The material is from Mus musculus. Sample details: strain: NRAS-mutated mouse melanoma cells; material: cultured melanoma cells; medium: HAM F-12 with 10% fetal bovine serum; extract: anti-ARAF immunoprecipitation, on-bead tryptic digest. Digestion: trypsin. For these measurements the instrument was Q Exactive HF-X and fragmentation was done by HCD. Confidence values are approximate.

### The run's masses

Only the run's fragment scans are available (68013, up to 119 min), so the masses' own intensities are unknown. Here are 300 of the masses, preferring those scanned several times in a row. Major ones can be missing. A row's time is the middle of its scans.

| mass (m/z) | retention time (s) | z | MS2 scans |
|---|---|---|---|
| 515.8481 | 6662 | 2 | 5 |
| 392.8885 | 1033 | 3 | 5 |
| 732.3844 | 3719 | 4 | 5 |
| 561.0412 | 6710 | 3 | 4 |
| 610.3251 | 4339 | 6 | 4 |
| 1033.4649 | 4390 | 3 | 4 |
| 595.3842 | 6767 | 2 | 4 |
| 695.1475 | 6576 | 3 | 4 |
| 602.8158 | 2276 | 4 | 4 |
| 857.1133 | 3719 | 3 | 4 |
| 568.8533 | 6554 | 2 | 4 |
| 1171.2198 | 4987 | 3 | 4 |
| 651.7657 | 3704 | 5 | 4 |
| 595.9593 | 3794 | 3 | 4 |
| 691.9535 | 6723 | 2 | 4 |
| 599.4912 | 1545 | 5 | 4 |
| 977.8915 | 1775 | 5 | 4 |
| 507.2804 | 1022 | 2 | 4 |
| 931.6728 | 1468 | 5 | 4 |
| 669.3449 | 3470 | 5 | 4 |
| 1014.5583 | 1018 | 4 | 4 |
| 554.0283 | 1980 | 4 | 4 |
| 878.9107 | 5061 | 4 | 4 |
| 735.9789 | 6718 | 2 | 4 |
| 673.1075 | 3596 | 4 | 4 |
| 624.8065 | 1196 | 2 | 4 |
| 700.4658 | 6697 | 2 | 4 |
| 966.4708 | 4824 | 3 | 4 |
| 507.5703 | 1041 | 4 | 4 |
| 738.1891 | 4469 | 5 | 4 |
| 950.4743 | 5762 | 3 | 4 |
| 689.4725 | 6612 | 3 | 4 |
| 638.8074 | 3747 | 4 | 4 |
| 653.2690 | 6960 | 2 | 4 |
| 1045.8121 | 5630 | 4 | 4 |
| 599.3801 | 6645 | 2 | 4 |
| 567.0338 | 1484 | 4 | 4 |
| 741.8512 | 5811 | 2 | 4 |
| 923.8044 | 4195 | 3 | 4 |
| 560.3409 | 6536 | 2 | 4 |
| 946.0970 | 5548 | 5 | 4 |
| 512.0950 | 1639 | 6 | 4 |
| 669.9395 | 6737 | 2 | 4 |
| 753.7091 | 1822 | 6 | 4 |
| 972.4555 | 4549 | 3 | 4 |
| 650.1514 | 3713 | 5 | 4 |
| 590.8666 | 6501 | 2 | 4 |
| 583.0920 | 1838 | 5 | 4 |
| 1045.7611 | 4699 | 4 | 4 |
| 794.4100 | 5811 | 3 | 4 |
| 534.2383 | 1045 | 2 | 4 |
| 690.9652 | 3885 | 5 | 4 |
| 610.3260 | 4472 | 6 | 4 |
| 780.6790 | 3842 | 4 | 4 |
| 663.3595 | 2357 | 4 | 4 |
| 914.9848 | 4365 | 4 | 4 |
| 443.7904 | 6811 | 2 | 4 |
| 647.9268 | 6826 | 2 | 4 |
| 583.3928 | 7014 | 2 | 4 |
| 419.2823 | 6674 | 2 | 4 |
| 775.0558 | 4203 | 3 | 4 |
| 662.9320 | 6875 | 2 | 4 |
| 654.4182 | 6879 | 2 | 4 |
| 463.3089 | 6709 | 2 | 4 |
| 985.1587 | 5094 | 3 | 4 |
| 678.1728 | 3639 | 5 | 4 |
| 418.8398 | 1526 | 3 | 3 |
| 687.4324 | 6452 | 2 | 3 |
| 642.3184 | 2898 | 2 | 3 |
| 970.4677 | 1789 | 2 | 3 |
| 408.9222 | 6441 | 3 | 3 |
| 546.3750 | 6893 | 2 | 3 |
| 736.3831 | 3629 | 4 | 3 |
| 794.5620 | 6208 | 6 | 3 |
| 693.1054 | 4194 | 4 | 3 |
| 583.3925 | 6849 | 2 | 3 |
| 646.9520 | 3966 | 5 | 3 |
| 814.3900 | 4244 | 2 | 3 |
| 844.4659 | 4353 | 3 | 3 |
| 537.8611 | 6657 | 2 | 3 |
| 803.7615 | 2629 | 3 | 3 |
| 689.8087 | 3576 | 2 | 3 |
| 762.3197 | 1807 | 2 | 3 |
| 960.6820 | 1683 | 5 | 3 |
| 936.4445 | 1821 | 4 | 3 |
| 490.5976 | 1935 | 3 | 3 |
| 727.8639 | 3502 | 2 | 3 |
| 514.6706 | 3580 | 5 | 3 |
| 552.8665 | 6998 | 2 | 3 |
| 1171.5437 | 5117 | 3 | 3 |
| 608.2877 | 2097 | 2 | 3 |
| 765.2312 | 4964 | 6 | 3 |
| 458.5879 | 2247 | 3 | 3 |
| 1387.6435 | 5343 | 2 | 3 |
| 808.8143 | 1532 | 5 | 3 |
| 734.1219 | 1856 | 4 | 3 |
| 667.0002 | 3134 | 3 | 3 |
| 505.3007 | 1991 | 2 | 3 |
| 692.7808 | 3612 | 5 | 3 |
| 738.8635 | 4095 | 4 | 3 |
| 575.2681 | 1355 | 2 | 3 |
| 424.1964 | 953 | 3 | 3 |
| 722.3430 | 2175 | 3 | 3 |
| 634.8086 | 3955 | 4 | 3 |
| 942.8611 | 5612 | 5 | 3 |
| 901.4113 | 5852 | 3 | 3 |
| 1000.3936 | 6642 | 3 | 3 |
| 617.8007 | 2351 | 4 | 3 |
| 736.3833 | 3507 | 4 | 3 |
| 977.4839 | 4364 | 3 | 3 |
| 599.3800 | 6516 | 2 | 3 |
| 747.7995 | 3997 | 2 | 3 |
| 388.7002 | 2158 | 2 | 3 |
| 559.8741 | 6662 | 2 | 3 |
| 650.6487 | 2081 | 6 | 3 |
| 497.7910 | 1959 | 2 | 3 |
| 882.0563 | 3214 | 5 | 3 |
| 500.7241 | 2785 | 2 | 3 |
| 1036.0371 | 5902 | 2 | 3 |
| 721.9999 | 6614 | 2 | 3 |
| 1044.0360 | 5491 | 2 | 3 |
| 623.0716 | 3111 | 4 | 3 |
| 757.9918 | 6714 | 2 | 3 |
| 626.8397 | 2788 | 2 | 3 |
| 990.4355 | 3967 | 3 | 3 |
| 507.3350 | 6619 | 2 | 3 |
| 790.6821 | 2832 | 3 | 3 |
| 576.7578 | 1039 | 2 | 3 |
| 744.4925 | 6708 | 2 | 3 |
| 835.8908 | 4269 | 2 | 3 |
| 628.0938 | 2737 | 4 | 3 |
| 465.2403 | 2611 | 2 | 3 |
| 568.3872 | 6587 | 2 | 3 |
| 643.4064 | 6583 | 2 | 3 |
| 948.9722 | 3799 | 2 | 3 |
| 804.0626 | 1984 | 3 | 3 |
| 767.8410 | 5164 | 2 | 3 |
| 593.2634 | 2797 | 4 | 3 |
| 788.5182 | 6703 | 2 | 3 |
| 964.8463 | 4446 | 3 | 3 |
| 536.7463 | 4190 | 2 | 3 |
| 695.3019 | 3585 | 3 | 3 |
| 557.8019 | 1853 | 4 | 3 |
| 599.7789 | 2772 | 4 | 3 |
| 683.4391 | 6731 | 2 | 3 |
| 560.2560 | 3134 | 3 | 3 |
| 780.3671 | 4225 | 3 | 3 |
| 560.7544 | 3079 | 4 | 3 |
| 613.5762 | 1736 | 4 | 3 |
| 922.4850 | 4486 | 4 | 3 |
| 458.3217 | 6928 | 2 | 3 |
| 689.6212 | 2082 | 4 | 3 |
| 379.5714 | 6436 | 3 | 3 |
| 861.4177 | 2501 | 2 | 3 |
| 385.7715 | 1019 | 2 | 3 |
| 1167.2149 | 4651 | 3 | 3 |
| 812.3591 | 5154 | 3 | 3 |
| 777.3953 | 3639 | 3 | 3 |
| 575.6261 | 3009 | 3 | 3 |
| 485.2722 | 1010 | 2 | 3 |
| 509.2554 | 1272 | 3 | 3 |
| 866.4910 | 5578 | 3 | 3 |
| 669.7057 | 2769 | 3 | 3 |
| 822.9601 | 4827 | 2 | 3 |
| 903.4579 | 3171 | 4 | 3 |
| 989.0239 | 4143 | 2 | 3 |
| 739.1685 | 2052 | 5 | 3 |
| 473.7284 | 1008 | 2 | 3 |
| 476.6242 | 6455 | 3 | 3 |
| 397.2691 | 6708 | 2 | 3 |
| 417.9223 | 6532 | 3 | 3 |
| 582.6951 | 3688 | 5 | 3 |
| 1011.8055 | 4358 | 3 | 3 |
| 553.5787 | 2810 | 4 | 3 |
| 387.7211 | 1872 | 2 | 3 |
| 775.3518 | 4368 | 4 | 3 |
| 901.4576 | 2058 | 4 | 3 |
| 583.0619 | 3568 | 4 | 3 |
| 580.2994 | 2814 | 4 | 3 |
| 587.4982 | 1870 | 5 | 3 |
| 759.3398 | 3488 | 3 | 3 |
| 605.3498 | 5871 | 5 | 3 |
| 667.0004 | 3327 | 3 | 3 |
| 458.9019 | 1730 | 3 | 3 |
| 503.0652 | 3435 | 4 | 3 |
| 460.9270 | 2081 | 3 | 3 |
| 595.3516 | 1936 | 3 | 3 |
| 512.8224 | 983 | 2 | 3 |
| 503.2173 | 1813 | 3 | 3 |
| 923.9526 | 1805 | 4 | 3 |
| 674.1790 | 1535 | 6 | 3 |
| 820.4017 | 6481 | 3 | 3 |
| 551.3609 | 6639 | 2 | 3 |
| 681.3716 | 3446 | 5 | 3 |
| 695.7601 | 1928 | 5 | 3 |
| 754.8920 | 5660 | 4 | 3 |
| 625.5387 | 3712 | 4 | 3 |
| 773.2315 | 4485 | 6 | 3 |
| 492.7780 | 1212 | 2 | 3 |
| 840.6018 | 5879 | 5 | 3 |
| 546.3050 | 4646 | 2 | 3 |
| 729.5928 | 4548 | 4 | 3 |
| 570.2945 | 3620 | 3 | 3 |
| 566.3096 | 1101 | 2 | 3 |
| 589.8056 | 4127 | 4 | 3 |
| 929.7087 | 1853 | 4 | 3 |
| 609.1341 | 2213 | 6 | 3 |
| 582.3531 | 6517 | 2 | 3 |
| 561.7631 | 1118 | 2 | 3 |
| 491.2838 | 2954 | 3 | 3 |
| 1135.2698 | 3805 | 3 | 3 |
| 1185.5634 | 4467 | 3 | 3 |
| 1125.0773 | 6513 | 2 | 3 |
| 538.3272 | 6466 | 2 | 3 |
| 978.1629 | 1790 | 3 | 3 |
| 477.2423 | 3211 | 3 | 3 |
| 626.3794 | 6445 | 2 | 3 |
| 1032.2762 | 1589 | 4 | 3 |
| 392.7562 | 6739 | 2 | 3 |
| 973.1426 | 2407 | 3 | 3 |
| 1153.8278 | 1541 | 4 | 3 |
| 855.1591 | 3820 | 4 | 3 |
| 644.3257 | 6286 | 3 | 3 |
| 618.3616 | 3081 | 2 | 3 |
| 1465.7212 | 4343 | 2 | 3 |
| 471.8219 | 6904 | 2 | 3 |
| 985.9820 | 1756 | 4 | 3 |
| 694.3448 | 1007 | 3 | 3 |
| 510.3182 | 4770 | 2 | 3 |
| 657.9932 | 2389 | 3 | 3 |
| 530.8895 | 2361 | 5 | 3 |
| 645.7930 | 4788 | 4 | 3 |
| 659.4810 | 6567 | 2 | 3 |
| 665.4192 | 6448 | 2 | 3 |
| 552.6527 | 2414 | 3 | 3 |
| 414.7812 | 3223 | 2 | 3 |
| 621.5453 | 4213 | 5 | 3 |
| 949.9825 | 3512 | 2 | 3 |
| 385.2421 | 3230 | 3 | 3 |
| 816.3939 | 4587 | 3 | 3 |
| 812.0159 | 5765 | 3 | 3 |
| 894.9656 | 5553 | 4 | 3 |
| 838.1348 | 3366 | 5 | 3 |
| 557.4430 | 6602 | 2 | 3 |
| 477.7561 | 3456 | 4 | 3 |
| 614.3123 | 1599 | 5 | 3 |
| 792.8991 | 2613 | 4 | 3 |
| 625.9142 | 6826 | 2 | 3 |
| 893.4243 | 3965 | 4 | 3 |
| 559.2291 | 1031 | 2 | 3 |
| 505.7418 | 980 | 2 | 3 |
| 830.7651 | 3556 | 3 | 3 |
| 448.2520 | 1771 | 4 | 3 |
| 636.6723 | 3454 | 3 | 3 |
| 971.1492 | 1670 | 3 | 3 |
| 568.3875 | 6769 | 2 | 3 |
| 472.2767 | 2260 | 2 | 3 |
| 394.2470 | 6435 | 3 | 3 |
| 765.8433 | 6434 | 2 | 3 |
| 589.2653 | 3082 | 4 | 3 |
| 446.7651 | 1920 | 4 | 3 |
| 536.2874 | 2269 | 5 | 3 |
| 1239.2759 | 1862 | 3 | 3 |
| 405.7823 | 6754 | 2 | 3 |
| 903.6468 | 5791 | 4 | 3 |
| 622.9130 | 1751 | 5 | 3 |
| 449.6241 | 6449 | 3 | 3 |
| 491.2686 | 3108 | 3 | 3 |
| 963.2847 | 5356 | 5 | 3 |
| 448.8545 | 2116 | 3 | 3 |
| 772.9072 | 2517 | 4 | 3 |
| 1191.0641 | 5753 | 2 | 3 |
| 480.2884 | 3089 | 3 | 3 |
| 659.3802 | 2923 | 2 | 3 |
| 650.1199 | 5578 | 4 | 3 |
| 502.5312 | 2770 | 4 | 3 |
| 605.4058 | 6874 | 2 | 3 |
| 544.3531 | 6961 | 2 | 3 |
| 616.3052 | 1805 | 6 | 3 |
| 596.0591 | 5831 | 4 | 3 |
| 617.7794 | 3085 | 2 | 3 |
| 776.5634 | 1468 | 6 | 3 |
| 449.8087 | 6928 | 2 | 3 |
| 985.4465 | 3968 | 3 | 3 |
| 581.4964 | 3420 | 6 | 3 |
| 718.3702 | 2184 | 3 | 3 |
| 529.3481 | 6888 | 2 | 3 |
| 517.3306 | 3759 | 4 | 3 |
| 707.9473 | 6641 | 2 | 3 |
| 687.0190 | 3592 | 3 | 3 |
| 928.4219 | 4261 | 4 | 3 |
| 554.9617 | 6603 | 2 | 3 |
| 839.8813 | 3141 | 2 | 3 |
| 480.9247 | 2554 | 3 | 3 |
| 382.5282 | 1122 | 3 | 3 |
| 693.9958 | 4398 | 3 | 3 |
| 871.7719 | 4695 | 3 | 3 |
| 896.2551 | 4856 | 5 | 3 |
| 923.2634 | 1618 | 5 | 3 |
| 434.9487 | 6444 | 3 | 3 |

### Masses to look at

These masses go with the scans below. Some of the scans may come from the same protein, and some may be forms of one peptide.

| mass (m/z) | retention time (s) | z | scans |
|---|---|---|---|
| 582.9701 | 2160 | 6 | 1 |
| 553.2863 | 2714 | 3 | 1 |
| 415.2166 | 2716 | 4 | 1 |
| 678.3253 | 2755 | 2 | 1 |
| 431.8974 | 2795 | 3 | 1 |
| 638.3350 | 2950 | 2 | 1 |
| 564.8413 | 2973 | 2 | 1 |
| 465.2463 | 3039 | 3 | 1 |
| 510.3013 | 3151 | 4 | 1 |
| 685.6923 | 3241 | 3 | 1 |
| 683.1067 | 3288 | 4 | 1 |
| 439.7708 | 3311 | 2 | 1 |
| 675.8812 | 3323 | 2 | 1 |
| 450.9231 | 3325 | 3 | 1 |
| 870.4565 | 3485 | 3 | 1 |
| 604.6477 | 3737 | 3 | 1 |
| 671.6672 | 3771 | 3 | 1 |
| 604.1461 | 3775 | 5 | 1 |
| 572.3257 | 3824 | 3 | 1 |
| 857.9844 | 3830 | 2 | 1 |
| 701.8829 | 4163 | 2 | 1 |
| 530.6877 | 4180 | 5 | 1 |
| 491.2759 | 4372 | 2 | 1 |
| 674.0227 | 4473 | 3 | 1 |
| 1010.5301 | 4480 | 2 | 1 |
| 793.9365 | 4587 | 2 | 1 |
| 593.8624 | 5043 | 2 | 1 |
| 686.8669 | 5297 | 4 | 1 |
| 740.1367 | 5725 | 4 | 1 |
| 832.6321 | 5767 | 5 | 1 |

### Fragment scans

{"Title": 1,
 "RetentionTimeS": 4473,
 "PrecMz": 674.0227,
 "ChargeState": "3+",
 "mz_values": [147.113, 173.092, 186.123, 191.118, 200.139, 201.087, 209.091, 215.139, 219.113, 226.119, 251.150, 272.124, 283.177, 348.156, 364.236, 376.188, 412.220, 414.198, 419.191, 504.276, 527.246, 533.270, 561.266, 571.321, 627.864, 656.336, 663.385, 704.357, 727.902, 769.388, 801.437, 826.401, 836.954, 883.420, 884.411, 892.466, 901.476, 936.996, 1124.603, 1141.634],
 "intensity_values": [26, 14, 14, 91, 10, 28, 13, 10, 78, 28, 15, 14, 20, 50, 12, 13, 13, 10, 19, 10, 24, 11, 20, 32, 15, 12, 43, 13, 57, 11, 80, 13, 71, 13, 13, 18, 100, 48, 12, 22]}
Proposed sequence: FAEAFEAIPRALAENSGVK
P(correct): 99%
Next best: none
Matched peaks:
y1 147.11
internal AE-28 173.09
a2 191.12
internal AE 201.09
b2 219.11
internal AEA 272.12
b3 348.16
b4 419.19
y5 504.28
y11(2+) 571.32
y12(2+) 627.86
y13(2+) 663.39
y7 704.36
y14(2+) 727.90
y15(2+) 801.44
y16(2+) 836.95
y17-18(2+) 892.47
y17(2+) 901.48
y18(2+) 937.00
y11-17 1124.60
y11 1141.63

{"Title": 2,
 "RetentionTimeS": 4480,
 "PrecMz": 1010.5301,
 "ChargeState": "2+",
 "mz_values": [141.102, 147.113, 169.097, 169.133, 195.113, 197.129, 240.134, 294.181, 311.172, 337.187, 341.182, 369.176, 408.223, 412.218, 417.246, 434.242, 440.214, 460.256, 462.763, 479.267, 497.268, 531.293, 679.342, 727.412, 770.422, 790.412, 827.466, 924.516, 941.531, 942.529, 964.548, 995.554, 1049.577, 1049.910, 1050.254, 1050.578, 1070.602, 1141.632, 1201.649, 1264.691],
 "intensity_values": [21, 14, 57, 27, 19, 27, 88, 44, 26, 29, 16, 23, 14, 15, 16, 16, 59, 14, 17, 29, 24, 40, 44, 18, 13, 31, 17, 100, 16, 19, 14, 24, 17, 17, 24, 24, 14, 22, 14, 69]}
Proposed sequence: FAEAFEAIPRALAENSGVK
P(correct): 60%
Next best: another sequence or form [40%]
Matched peaks:
y1 147.11
y11 1141.63

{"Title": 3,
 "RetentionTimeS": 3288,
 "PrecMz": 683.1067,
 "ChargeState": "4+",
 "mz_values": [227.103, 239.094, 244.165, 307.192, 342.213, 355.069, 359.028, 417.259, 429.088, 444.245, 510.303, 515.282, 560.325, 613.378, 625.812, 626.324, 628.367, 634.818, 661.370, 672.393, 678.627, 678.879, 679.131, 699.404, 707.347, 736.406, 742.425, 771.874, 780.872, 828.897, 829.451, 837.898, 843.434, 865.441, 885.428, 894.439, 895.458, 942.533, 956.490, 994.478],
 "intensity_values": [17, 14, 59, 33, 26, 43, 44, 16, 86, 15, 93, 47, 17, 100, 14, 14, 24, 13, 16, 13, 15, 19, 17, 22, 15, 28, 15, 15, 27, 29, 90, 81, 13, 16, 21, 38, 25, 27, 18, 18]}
Proposed sequence: EQGPSRHVYLTYENLLSEPVGGRK
P(correct): 90%
Next best: none
Matched peaks:
internal EP 227.10
y6(2+) 307.19
y4 417.26
y6 613.38
b11-18(2+) 625.81
b11(2+) 634.82
b12-18(2+) 707.35
y7 742.43
b13-18(2+) 771.87
b13(2+) 780.87
b14-18(2+) 828.90
y8 829.45
b14(2+) 837.90
b15-18(2+) 885.43
b15(2+) 894.44
y9 942.53
b17(2+) 994.48

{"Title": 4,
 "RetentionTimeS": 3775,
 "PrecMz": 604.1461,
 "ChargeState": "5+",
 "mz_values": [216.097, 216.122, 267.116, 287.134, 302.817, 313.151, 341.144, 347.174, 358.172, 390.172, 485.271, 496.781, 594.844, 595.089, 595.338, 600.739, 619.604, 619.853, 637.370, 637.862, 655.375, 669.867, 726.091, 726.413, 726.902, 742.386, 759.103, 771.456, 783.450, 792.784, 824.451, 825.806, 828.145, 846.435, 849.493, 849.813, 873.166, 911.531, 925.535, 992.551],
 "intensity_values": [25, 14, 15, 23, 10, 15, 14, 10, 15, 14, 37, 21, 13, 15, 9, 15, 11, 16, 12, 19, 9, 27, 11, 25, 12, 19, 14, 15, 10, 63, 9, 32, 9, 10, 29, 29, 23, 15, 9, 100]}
Proposed sequence: LATNAAVTVLRVDQIIM[+15.9949]AKPAGGPKPPSGK
P(correct): 90%
Next best: none
Matched peaks:
internal TN 216.10
internal ATN 287.13
internal M[+15.9949]AK 347.17
internal ATNA 358.17
y5 485.27
y11(2+) 496.78
precursor-17(5+) 600.74
y14-64(2+) 637.86
y14(2+) 669.87
y21(3+) 726.09
y15(2+) 726.41
b14(2+) 726.90
y22(3+) 759.10
b15(2+) 783.45
y23(3+) 792.78
y9 824.45
y24(3+) 825.81
y25(3+) 849.49
y26(3+) 873.17
y11 992.55

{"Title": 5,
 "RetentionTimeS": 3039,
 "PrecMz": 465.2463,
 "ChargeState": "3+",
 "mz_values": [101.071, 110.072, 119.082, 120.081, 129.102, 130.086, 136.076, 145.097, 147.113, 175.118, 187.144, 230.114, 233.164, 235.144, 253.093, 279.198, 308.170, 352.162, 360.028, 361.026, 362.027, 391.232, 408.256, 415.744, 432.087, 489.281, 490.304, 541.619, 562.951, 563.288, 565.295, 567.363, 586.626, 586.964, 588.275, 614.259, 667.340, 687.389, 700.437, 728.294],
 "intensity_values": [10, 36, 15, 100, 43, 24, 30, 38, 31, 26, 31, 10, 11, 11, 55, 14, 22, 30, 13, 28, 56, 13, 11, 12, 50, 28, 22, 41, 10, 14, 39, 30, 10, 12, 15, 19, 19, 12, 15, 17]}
Proposed sequence: DHVFDNVGHLIK
P(correct): 99%
Next best: none
Matched peaks:
immonium H 110.07
immonium F 120.08
y1-18 129.10
y1-17 130.09
y1 147.11
y3(2+) 187.14
b2 253.09
internal GHL 308.17
b3 352.16
y5 567.36
b5 614.26
b6 728.29

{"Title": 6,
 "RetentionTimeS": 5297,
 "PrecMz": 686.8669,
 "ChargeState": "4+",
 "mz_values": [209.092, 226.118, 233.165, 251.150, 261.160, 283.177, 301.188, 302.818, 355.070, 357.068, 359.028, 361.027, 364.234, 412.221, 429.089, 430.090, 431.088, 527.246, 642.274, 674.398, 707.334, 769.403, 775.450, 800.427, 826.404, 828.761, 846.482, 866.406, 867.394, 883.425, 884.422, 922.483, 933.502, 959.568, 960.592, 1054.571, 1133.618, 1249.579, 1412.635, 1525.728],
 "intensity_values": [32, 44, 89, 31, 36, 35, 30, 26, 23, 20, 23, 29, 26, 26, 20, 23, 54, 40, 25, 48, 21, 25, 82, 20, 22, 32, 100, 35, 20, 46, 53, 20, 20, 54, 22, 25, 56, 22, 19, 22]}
Proposed sequence: IFSMGTELTRPFEYLLATGNLRSK
P(correct): 90%
Next best: none
Matched peaks:
a2 233.17
b2 261.16
y6 674.40
y7 775.45
y22(3+) 828.76
y8 846.48
y16(2+) 933.50
y9 959.57
y18(2+) 1054.57
y20(2+) 1133.62

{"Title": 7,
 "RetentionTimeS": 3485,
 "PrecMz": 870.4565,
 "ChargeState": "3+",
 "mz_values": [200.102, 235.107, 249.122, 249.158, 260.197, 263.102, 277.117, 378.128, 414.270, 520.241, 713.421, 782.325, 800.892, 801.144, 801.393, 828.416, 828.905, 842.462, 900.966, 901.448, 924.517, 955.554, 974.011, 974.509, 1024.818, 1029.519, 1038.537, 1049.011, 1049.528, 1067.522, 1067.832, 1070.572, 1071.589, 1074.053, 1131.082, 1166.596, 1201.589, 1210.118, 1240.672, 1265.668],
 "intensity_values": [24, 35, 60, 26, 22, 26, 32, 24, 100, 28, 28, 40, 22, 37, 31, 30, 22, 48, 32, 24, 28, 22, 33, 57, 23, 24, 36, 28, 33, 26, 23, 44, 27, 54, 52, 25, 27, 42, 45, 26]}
Proposed sequence: LYSVHQEGNKNVGLDIEAEVPAVK
P(correct): 90%
Next best: none
Matched peaks:
a2 249.16
y4 414.27
y7 713.42
y8 842.46
y9 955.55
b19(2+) 1049.01
y10 1070.57
y20(2+) 1074.05
y12 1240.67

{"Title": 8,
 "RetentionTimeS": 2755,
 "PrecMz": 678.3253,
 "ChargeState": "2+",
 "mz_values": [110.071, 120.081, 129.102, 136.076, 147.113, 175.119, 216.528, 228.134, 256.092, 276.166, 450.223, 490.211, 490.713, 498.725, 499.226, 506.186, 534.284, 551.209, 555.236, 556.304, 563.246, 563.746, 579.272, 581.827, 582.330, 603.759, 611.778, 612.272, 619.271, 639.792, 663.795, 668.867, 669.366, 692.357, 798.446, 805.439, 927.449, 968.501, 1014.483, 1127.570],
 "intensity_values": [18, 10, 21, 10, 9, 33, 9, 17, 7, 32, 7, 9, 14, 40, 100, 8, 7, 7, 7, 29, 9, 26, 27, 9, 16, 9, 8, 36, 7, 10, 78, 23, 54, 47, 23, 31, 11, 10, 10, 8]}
Proposed sequence: GSENYILSTDTR
P(correct): 99%
Next best: none
Matched peaks:
immonium Y 136.08
y1 175.12
b3-18 256.09
y2 276.17
b5 551.21
y5 579.27
y6 692.36
y7 805.44
y8 968.50

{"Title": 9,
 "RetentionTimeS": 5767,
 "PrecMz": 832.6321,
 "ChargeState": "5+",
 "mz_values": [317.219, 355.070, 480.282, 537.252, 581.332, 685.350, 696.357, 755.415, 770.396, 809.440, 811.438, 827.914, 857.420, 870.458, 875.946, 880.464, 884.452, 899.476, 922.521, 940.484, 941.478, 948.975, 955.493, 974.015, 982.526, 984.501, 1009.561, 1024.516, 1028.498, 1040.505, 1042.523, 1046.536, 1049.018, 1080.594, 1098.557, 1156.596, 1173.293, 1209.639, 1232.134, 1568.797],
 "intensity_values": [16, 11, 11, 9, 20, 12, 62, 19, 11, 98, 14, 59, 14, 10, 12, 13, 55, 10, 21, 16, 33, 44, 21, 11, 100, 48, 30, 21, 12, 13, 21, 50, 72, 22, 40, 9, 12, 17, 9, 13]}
Proposed sequence: LYSVHQEGNKNVGLDIEAEVPAVKDMLEASILDTYLGK
P(correct): 99%
Next best: none
Matched peaks:
y3 317.22
y4 480.28
y5 581.33
b12(2+) 685.35
y6 696.36
b14(2+) 770.40
y7 809.44
b15(2+) 827.91
b7 857.42
b16-17(2+) 875.95
b16(2+) 884.45
y8 922.52
b17(2+) 948.98
y18-17(2+) 974.02
y18(2+) 982.53
b18(2+) 984.50
y9 1009.56
b9 1028.50
b19-17(2+) 1040.51
b19(2+) 1049.02
y10 1080.59
b20(2+) 1098.56
b10 1156.60
y11 1209.64
b23(2+) 1232.13
y14 1568.80

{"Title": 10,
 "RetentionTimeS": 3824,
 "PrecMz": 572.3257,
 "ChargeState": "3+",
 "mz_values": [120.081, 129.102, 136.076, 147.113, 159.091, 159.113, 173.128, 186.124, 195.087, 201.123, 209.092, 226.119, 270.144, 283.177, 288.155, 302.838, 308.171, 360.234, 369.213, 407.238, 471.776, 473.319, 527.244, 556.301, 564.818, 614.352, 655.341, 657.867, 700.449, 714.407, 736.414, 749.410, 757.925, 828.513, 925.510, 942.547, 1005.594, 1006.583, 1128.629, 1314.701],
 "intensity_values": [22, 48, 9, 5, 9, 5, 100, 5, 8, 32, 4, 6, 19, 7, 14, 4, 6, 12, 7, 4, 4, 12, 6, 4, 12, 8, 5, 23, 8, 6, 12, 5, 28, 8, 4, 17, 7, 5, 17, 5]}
Proposed sequence: SLSLSVWNQQVLGRK
P(correct): 99%
Next best: none
Matched peaks:
y1-18 129.10
y1 147.11
immonium W 159.09
a2 173.13
b2 201.12
b3-18 270.14
b3 288.16
y3 360.23
y8(2+) 471.78
y4 473.32
y9-17(2+) 556.30
y9(2+) 564.82
y10(2+) 614.35
y11(2+) 657.87
y6 700.45
y12(2+) 714.41
y13-17(2+) 749.41
y13(2+) 757.93
y8 942.55
y9 1128.63

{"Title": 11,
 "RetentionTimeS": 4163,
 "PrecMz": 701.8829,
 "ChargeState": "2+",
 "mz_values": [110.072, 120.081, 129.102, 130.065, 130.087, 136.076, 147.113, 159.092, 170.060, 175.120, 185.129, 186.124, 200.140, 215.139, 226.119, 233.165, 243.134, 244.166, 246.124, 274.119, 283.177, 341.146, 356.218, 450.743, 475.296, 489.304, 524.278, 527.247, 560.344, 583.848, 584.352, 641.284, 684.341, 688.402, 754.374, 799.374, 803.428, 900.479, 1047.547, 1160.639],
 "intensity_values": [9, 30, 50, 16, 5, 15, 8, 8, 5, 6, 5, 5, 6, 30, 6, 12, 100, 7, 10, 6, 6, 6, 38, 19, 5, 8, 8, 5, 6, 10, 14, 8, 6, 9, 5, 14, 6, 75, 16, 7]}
Proposed sequence: LELFPDQATQLK
P(correct): 99%
Next best: none
Matched peaks:
immonium F 120.08
y1-18 129.10
y1-17 130.09
y1 147.11
a2 215.14
b2 243.13
internal PDQ 341.15
b3 356.22
y8(2+) 450.74
y4 489.30
y9(2+) 524.28
y5 560.34
y6 688.40
y7 803.43
y8 900.48
y9 1047.55
y10 1160.64

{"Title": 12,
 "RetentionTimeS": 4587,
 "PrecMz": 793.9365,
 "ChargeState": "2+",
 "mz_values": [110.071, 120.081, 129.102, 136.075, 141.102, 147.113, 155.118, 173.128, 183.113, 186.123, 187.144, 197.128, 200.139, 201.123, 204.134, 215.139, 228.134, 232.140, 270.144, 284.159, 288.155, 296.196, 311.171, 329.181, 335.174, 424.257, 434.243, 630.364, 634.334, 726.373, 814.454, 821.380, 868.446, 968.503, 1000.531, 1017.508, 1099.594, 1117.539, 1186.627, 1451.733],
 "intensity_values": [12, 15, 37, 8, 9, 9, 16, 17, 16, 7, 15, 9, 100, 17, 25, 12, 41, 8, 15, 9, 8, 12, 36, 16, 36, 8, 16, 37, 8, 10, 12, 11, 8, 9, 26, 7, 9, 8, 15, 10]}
Relative to scan 10, this peptide measures about 128.10 Da lighter. The peaks in common include that scan's b2 and b3. Shifted by that mass: that scan's y3 to 232.14 (y2 here), y8 to 814.45 (y7 here), y9 to 1000.53 (y8 here).
Proposed sequence: SLSLSVWNQQVLGR
P(correct): 99%
Next best: none
Matched peaks:
a2 173.13
b2-18 183.11
b2 201.12
y2 232.14
b3-18 270.14
b3 288.16
y7 814.45
y8 1000.53
y9 1099.59
y10 1186.63
Apparently also in the isolation window: NITLSLVANPSHLEAADPVVMGK [z=3] - y1 147.11, y2 204.13, b2 228.13, b3 329.18, y3 335.17, y4 434.24, y6 630.36

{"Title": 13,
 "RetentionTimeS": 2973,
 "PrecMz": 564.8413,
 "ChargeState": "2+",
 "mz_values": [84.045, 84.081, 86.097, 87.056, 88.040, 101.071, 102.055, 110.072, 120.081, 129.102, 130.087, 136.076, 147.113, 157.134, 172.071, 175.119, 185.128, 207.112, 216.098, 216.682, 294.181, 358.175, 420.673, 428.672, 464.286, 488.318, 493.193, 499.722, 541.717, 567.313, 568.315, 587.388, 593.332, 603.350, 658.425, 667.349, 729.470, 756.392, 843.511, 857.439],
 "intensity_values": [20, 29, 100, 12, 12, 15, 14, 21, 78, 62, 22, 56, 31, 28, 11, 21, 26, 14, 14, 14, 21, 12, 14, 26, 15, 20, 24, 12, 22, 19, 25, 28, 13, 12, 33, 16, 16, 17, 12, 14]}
Proposed sequence: LATNAAVTVLR
P(correct): 99%
Next best: none
Matched peaks:
immonium L/I 86.10
immonium N 87.06
a2 157.13
y1 175.12
b2 185.13
internal ATNA 358.18
y4 488.32
y5 587.39
y6 658.43
y7 729.47
y8 843.51
Apparently also in the isolation window: NGTTYEGIFK [z=2] - y1 147.11, b2 172.07, y2 294.18, y4 464.29, y5 593.33, y6 756.39, y7 857.44

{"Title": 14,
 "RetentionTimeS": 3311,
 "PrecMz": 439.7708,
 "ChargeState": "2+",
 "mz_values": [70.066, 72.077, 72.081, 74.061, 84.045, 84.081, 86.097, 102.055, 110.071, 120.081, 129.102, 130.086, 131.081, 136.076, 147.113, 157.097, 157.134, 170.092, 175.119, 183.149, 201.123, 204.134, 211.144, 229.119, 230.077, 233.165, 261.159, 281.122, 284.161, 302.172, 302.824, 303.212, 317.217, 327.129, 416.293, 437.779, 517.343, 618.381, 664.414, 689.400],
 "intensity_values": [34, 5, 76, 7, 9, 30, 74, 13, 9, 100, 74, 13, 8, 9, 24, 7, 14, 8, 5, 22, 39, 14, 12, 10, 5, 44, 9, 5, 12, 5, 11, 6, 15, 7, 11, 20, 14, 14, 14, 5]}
Proposed sequence: FLTTVLGK
P(correct): 99%
Next best: none
Matched peaks:
immonium V 72.08
immonium T 74.06
immonium K-17 84.08
immonium L/I 86.10
immonium F 120.08
y1-18 129.10
y1-17 130.09
y1 147.11
internal TV 201.12
y2 204.13
a2 233.17
b2 261.16
internal TTV-18 284.16
internal TTV 302.17
y3 317.22
y6 618.38

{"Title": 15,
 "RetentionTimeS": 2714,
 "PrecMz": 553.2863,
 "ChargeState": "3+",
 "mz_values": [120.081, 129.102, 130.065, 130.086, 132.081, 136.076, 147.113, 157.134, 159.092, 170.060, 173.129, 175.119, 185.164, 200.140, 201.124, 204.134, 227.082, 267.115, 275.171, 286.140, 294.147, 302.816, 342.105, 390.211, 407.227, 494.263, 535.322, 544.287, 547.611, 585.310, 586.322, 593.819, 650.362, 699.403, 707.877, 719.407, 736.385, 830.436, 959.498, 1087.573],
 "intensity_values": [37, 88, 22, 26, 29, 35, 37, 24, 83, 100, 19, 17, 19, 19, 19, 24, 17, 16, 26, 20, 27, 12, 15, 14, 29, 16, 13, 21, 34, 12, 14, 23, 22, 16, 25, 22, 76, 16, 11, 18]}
Proposed sequence: WGDLVQVERYHAGK
P(correct): 99%
Next best: none
Matched peaks:
y1-18 129.10
y1-17 130.09
immonium Y 136.08
y1 147.11
immonium W 159.09
y2 204.13
y3 275.17
internal GDL 286.14
y9(2+) 544.29
precursor-17(3+) 547.61
y10-17(2+) 585.31
y10(2+) 593.82
y11(2+) 650.36
y12(2+) 707.88
y13(2+) 736.39
y8 959.50
y9 1087.57

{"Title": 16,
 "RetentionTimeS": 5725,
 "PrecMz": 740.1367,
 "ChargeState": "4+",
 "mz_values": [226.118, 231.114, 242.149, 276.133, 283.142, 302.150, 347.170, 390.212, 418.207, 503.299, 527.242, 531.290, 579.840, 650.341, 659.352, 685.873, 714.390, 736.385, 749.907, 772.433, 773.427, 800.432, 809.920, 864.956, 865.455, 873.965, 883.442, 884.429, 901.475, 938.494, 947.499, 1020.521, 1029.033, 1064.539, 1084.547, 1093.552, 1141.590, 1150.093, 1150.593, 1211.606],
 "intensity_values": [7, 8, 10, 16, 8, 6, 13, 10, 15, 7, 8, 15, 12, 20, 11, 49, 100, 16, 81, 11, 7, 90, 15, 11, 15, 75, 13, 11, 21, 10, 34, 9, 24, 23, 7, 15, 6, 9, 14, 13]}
Proposed sequence: AGFAALQLEYFFTAGPDEVRAWTIRK
P(correct): 99%
Next best: none
Matched peaks:
internal AGP 226.12
internal LQ 242.15
b3 276.13
b4 347.17
a5 390.21
b5 418.21
a6 503.30
b6 531.29
y9(2+) 579.84
b7 659.35
y11(2+) 685.87
y12(2+) 714.39
y13(2+) 749.91
b8 772.43
y14(2+) 800.43
y15-18(2+) 864.96
y15-17(2+) 865.46
y15(2+) 873.97
b9 901.48
y16-18(2+) 938.49
y16(2+) 947.50
y17-17(2+) 1020.52
y17(2+) 1029.03
b10 1064.54
y18-18(2+) 1084.55
y18(2+) 1093.55
y19-17(2+) 1141.59
y19(2+) 1150.09
y19(2+) iso1 1150.59
b11 1211.61

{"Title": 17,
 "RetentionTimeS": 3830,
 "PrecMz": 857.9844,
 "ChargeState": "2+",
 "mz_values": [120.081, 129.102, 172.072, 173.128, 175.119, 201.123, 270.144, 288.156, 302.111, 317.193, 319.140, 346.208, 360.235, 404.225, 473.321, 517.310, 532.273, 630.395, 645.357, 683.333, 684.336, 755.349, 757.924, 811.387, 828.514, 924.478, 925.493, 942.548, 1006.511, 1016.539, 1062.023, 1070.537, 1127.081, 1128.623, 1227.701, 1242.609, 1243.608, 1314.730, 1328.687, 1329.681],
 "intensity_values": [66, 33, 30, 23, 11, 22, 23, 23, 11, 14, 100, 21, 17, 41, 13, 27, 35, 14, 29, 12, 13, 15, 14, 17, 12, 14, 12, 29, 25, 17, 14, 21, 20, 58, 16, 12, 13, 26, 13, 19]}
Same neutral mass as scan 10, at another charge and at about the same time. Recurring here: that scan's b2, b3, y3, y4, y8, y9 and y13(2+).
Proposed sequence: SLSLSVWNQQVLGRK
P(correct): 99%
Next best: none
Matched peaks:
y1-18 129.10
a2 173.13
b2 201.12
b3-18 270.14
b3 288.16
y3 360.24
y4 473.32
y13(2+) 757.92
y7 828.51
y8 942.55
y9 1128.62
y10 1227.70
y11 1314.73

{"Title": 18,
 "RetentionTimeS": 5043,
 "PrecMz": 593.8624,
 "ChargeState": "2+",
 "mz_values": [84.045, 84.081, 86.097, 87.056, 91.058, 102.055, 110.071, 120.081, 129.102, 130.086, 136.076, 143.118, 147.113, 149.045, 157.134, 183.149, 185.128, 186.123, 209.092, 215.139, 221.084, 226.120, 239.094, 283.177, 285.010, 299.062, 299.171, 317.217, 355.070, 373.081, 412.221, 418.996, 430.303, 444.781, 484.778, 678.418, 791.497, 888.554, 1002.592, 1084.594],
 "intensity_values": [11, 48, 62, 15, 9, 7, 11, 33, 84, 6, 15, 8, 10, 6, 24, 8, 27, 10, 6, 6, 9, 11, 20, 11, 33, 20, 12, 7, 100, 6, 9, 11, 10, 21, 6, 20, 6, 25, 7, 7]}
Proposed sequence: LANPITFLGLK
P(correct): 99%
Next best: none
Matched peaks:
immonium K-17 84.08
immonium L/I 86.10
immonium N 87.06
immonium F 120.08
y1-18 129.10
y1-17 130.09
y1 147.11
a2 157.13
b2 185.13
b3 299.17
y3 317.22
y4 430.30
y8(2+) 444.78
y6 678.42
y7 791.50
y8 888.55
y9 1002.59

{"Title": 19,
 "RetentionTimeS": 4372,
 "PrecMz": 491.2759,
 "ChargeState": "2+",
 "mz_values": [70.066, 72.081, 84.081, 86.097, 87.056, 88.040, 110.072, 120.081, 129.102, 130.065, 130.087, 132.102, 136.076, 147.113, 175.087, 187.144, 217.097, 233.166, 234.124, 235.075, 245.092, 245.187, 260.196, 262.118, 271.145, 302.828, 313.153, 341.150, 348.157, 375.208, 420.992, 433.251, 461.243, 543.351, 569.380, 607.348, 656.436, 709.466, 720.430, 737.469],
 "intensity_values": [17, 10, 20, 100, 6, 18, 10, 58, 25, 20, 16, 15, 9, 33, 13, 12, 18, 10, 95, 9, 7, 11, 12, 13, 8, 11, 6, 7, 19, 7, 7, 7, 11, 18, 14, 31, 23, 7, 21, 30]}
Proposed sequence: NFLSM[+15.9949]LIK
P(correct): 99%
Next best: none
Matched peaks:
immonium K-17 84.08
immonium L/I 86.10
a1 87.06
immonium F 120.08
y1-18 129.10
y1-17 130.09
y1 147.11
a2 234.12
internal SM[+15.9949] 235.08
b2-17 245.09
y2 260.20
b2 262.12
internal LSM[+15.9949] 348.16
internal LSM[+15.9949]L 461.24
y5-64 543.35
y5 607.35
y6-64 656.44
y6 720.43

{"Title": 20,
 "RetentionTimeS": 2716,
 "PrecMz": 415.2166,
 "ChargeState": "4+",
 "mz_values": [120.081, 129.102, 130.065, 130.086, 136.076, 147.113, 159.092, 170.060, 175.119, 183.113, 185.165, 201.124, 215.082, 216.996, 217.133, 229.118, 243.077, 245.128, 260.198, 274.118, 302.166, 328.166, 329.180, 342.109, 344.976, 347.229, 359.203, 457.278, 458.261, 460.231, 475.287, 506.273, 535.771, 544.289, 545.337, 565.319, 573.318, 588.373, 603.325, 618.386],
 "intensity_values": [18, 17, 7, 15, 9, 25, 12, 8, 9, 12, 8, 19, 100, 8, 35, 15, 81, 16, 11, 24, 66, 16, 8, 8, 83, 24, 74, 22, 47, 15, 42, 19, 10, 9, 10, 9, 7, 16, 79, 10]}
Proposed sequence: WGDLVQVERYHAGK
P(correct): 60%
Next best: another sequence or form [40%]
Matched peaks:
y1-18 129.10
y1-17 130.09
immonium Y 136.08
y1 147.11
immonium W 159.09
y9-17(2+) 535.77
y9(2+) 544.29

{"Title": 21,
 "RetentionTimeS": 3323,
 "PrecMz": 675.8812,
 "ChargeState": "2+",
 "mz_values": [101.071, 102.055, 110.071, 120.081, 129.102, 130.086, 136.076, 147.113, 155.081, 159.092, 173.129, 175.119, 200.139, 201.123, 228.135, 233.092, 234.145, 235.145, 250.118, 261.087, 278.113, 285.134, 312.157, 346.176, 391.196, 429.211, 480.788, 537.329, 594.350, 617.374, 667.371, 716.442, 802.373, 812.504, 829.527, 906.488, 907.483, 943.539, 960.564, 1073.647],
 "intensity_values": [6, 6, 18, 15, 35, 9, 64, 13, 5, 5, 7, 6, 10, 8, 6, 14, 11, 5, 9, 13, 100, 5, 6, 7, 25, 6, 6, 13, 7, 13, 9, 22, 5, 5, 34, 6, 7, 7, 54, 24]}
Proposed sequence: YNIMLVRLNSK
P(correct): 99%
Next best: none
Matched peaks:
y1-18 129.10
y1-17 130.09
immonium Y 136.08
y1 147.11
internal NI-28 200.14
internal NI 228.14
y2 234.15
a2 250.12
b2-17 261.09
b2 278.11
b3 391.20
y8(2+) 480.79
y9(2+) 537.33
y10(2+) 594.35
y5 617.37
precursor-17(2+) 667.37
y6 716.44
y7-17 812.50
y7 829.53
y8-17 943.54
y8 960.56
y9 1073.65

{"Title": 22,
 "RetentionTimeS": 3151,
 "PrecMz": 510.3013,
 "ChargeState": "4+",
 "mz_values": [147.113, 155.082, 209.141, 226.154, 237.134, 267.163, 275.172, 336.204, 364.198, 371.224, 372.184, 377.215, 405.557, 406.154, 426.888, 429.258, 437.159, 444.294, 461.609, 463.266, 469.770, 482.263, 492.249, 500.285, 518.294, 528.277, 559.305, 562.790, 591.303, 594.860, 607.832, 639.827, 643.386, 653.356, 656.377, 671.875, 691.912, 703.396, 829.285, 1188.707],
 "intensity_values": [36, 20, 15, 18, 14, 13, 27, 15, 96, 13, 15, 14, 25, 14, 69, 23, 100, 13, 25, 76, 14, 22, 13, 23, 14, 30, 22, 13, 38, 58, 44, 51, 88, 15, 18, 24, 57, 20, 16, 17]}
Proposed sequence: KGGDGIKPPPIIGRFGTSLK
P(correct): 90%
Next best: none
Matched peaks:
y1 147.11
b8(2+) 377.22
y12(3+) 429.26
y13(3+) 461.61
a6 500.29
b6 528.28
y11(2+) 594.86
y12(2+) 643.39
b7 656.38
y13(2+) 691.91
y11 1188.71

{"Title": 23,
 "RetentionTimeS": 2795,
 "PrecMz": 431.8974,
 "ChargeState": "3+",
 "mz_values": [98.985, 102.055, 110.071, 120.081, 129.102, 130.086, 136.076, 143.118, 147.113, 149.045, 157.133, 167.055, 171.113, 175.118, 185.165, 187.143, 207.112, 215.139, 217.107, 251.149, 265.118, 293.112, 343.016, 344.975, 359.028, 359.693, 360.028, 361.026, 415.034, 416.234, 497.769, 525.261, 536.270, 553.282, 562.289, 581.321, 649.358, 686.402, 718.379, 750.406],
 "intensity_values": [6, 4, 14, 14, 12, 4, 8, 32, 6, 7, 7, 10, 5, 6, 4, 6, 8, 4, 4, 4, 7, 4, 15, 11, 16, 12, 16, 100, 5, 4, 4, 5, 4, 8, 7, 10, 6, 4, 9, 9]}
Proposed sequence: GLEYLHFMRK
P(correct): 99%
Next best: none
Matched peaks:
immonium E 102.06
immonium H 110.07
immonium F 120.08
y1-18 129.10
y1-17 130.09
immonium Y 136.08
a2 143.12
y1 147.11
b2 171.11
y5(2+) 359.69
y6(2+) 416.23
y7(2+) 497.77
y8-18(2+) 553.28
y8(2+) 562.29
y4 581.32
y5 718.38

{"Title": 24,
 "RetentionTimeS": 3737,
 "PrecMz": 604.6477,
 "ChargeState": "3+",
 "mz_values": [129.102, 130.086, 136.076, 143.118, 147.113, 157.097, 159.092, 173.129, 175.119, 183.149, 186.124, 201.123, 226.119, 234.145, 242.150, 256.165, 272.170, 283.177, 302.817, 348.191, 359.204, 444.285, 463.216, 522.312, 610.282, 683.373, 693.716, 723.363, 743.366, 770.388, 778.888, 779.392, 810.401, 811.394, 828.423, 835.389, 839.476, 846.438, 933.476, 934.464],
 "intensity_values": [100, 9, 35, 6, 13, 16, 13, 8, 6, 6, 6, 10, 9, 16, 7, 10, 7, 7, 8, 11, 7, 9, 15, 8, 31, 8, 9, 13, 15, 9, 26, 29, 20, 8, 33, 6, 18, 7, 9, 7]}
Proposed sequence: GVVAIRDGAYSLFDNSK
P(correct): 99%
Next best: none
Matched peaks:
a2 129.10
y1-17 130.09
immonium Y 136.08
y1 147.11
b2 157.10
internal SL-28 173.13
internal SL 201.12
y2 234.15
b3 256.17
y3 348.19
y4 463.22
y5 610.28
y6 723.36
y13(2+) 743.37
y14(2+) 778.89
y14(2+) iso1 779.39
y7 810.40
y15(2+) 828.42
b9 839.48

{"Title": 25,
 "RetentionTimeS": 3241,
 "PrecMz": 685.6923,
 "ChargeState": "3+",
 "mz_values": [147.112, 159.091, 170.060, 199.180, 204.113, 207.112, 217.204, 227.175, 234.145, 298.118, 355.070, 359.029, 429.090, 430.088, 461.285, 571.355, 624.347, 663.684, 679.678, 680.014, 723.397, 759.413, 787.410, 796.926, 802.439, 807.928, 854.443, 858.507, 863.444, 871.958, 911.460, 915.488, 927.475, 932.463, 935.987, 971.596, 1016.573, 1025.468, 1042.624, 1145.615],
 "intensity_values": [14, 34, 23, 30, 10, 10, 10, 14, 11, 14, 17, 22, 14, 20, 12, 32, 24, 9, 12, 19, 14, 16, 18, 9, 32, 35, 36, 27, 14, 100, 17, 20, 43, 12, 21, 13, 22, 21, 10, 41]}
Proposed sequence: SRGVVAIRDGAYSLFDNSK
P(correct): 90%
Next best: none
Matched peaks:
y1 147.11
y2 234.15
precursor-18(3+) 679.68
precursor-17(3+) 680.01
b14(2+) 723.40
b15(2+) 796.93
b16(2+) 854.44
b17(2+) 911.46

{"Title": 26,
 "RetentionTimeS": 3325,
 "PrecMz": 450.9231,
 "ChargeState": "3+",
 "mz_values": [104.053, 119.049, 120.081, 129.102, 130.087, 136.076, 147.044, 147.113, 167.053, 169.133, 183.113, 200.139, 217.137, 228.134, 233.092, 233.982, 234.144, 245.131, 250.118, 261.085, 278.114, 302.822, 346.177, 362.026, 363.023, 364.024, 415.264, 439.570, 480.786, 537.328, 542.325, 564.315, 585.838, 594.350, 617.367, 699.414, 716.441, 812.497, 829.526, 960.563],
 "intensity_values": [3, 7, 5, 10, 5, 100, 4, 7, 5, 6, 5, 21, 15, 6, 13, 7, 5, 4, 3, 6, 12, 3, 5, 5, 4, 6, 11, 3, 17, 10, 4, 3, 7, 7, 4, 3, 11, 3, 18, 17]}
Same neutral mass as scan 21, in a different charge state and at about the same time. The peaks in common include scan 21's y2, y5, y6, y7, y8, y8(2+), y9(2+) and y10(2+).
Proposed sequence: YNIMLVRLNSK
P(correct): 99%
Next best: none
Matched peaks:
immonium M 104.05
y1-18 129.10
y1-17 130.09
immonium Y 136.08
y1 147.11
internal NI-28 200.14
internal IM-28 217.14
internal NI 228.13
y2 234.14
internal IM 245.13
a2 250.12
b2-17 261.09
b2 278.11
y7(2+) 415.26
y8(2+) 480.79
y9(2+) 537.33
y10-17(2+) 585.84
y10(2+) 594.35
y5 617.37
y6-17 699.41
y6 716.44
y7-17 812.50
y7 829.53
y8 960.56

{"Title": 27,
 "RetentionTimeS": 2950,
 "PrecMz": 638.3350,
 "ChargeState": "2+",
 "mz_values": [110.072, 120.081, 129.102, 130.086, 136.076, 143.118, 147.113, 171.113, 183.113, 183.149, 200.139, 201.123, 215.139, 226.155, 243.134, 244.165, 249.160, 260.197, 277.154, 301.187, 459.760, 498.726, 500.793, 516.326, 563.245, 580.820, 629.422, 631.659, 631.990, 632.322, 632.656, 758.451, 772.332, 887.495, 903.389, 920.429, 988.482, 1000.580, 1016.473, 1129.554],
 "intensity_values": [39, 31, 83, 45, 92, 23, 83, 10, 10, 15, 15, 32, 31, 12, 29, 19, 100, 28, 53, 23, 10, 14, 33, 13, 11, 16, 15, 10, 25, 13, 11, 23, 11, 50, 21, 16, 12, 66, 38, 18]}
Proposed sequence: DLEEREMLLK
P(correct): 99%
Next best: none
Matched peaks:
y1-18 129.10
y1-17 130.09
y1 147.11
a2 201.12
y2 260.20
y7(2+) 459.76
y9(2+) 580.82
b7 903.39
a8 988.48
b8 1016.47
b9 1129.55

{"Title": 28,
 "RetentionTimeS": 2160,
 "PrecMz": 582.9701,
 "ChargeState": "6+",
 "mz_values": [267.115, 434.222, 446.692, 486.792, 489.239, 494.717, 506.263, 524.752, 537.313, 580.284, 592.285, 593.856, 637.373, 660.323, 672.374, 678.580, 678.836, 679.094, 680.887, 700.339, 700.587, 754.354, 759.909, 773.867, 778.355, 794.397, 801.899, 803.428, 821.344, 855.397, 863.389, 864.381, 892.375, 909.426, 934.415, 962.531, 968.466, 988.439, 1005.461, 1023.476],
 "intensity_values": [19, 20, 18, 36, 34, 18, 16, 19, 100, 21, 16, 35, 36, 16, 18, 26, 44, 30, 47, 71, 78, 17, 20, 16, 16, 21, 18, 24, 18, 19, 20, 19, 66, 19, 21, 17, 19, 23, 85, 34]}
Proposed sequence: KRPLESGNESFKDNPSTSGTSSLTATKPFRPR
P(correct): 90%
Next best: none
Matched peaks:
y8(2+) 486.79
b9(2+) 506.26
y9(2+) 537.31
y10(2+) 593.86
y11(2+) 637.37
y12-17(2+) 672.37
b12-17(2+) 678.84
y12(2+) 680.89
y14(2+) 759.91
b14(2+) 801.90
y15(2+) 803.43

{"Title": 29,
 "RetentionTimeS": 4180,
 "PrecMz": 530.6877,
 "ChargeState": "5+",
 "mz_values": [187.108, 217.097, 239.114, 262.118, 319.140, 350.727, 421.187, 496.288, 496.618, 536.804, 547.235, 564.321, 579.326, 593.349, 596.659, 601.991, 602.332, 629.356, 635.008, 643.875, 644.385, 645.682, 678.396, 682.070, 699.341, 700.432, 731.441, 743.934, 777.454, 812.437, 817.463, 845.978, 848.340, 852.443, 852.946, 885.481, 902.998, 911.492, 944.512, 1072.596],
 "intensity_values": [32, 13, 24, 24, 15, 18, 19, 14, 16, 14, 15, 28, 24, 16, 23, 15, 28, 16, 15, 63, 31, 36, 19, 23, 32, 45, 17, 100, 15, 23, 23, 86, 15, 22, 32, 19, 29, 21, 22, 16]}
Proposed sequence: SGQHHIFSFFAFKENRLPLFVK
P(correct): 60%
Next best: another sequence or form [40%]
Matched peaks:
b5 547.24
y12(2+) 731.44

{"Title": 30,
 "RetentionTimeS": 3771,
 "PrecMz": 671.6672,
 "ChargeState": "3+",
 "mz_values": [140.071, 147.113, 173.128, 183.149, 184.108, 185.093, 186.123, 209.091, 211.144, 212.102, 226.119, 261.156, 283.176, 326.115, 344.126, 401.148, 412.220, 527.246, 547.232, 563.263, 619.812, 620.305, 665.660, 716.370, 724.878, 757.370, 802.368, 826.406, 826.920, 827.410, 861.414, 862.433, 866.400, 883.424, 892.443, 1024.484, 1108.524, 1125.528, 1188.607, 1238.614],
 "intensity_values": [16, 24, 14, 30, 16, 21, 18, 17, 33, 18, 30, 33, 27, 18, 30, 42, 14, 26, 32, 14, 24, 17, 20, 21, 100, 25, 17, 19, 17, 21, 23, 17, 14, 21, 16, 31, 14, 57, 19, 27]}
Proposed sequence: QTMGFPLLTYQNRSDNK
P(correct): 99%
Next best: none
Matched peaks:
y1 147.11
internal PL-28 183.15
internal PL 211.14
b2-18 212.10
y2 261.16
b3-17 344.13
b4-17 401.15
b5-18 547.23
y9(2+) 563.26
y10(2+) 619.81
precursor-18(3+) 665.66
y12-17(2+) 716.37
y12(2+) 724.88
b7-18 757.37
y14(2+) 826.92
y7 861.41
y15(2+) 892.44
y8 1024.48
y9 1125.53
y10 1238.61

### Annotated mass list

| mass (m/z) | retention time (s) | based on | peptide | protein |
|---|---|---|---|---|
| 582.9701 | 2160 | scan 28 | KRPLESGNESFKDNPSTSGTSSLTATKPFRPR | Taf4b |
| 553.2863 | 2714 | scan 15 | WGDLVQVERYHAGK | Med14 |
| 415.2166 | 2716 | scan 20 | WGDLVQVERYHAGK (uncertain) | Med14, if the peptide is right |
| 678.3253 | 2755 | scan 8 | GSENYILSTDTR | Taf4b |
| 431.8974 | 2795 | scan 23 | GLEYLHFMRK | Stk3 (or a close relative) |
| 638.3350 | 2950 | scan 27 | DLEEREMLLK | Taf4b |
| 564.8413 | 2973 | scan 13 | LATNAAVTVLR | Cct8 |
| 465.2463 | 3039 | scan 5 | DHVFDNVGHLIK | Shc4 |
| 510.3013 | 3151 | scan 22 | KGGDGIKPPPIIGRFGTSLK | Ola1 |
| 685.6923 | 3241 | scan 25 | SRGVVAIRDGAYSLFDNSK | Med14 |
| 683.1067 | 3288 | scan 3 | EQGPSRHVYLTYENLLSEPVGGRK | Med14 |
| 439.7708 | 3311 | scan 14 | FLTTVLGK | Shc4 |
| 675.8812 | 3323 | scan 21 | YNIMLVRLNSK | Cct8 |
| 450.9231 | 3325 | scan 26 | YNIMLVRLNSK | Cct8 |
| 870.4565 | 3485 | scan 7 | LYSVHQEGNKNVGLDIEAEVPAVK | Cct8 |
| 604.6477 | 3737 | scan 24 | GVVAIRDGAYSLFDNSK | Med14 |
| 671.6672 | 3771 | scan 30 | QTMGFPLLTYQNRSDNK | Polr1b |
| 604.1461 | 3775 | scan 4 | LATNAAVTVLRVDQIIM[+15.9949]AKPAGGPKPPSGK | Cct8 |
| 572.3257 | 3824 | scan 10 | SLSLSVWNQQVLGRK | Med14 |
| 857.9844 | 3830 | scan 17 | SLSLSVWNQQVLGRK | Med14 |
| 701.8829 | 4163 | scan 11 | LELFPDQATQLK | Med14 |
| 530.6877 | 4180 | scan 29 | SGQHHIFSFFAFKENRLPLFVK (uncertain) | Ank2, if the peptide is right |
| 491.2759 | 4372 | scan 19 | NFLSM[+15.9949]LIK | Taf4b |
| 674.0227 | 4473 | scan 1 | FAEAFEAIPRALAENSGVK | Cct8 |
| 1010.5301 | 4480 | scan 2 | FAEAFEAIPRALAENSGVK (uncertain) | Cct8, if the peptide is right |
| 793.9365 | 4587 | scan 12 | SLSLSVWNQQVLGR | Med14 |
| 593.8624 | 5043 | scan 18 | LANPITFLGLK | Shc4 |
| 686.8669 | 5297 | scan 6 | IFSMGTELTRPFEYLLATGNLRSK | Polr1b |
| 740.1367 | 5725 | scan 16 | AGFAALQLEYFFTAGPDEVRAWTIRK | Ola1 |
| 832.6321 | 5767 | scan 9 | LYSVHQEGNKNVGLDIEAEVPAVKDMLEASILDTYLGK | Cct8 |

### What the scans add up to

- Scans 1, 4, 7, 9, 13, 21 and 26: 6 peptides of T-complex protein 1 subunit theta (Cct8, P42932). These scans cover residues 308-318, 441-459, 467-504 and 510-539 of its 548 residues. Scan 2 may belong here too.
- Scans 3, 10, 11, 12, 15, 17, 24 and 25: 7 peptides of Mediator of RNA polymerase II transcription subunit 14 (Med14, A2ABV5). These scans cover residues 326-354, 744-767, 936-954 and 1327-1338 of its 1459 residues. Scan 20 may belong here too.
- Scans 5, 14 and 18: 3 peptides of SHC-transforming protein 4 (Shc4, Q6S5L9). These scans cover residues 95-105, 245-252 and 580-591 of its 626 residues.
- Scans 6 and 30: 2 peptides of DNA-directed RNA polymerase I subunit RPA2 (Polr1b, P70700). These scans cover residues 419-442 and 694-710 of its 1135 residues.
- Scans 8, 19, 27 and 28: 4 peptides of Transcription initiation factor TFIID subunit 4B (Taf4b, G5E8Z2). These scans cover residues 263-270, 701-712, 730-739 and 788-819 of its 850 residues.
- Scans 16 and 22: 2 peptides of Obg-like ATPase 1 (Ola1, Q9CZ30). These scans cover residues 5-24 and 298-323 of its 396 residues.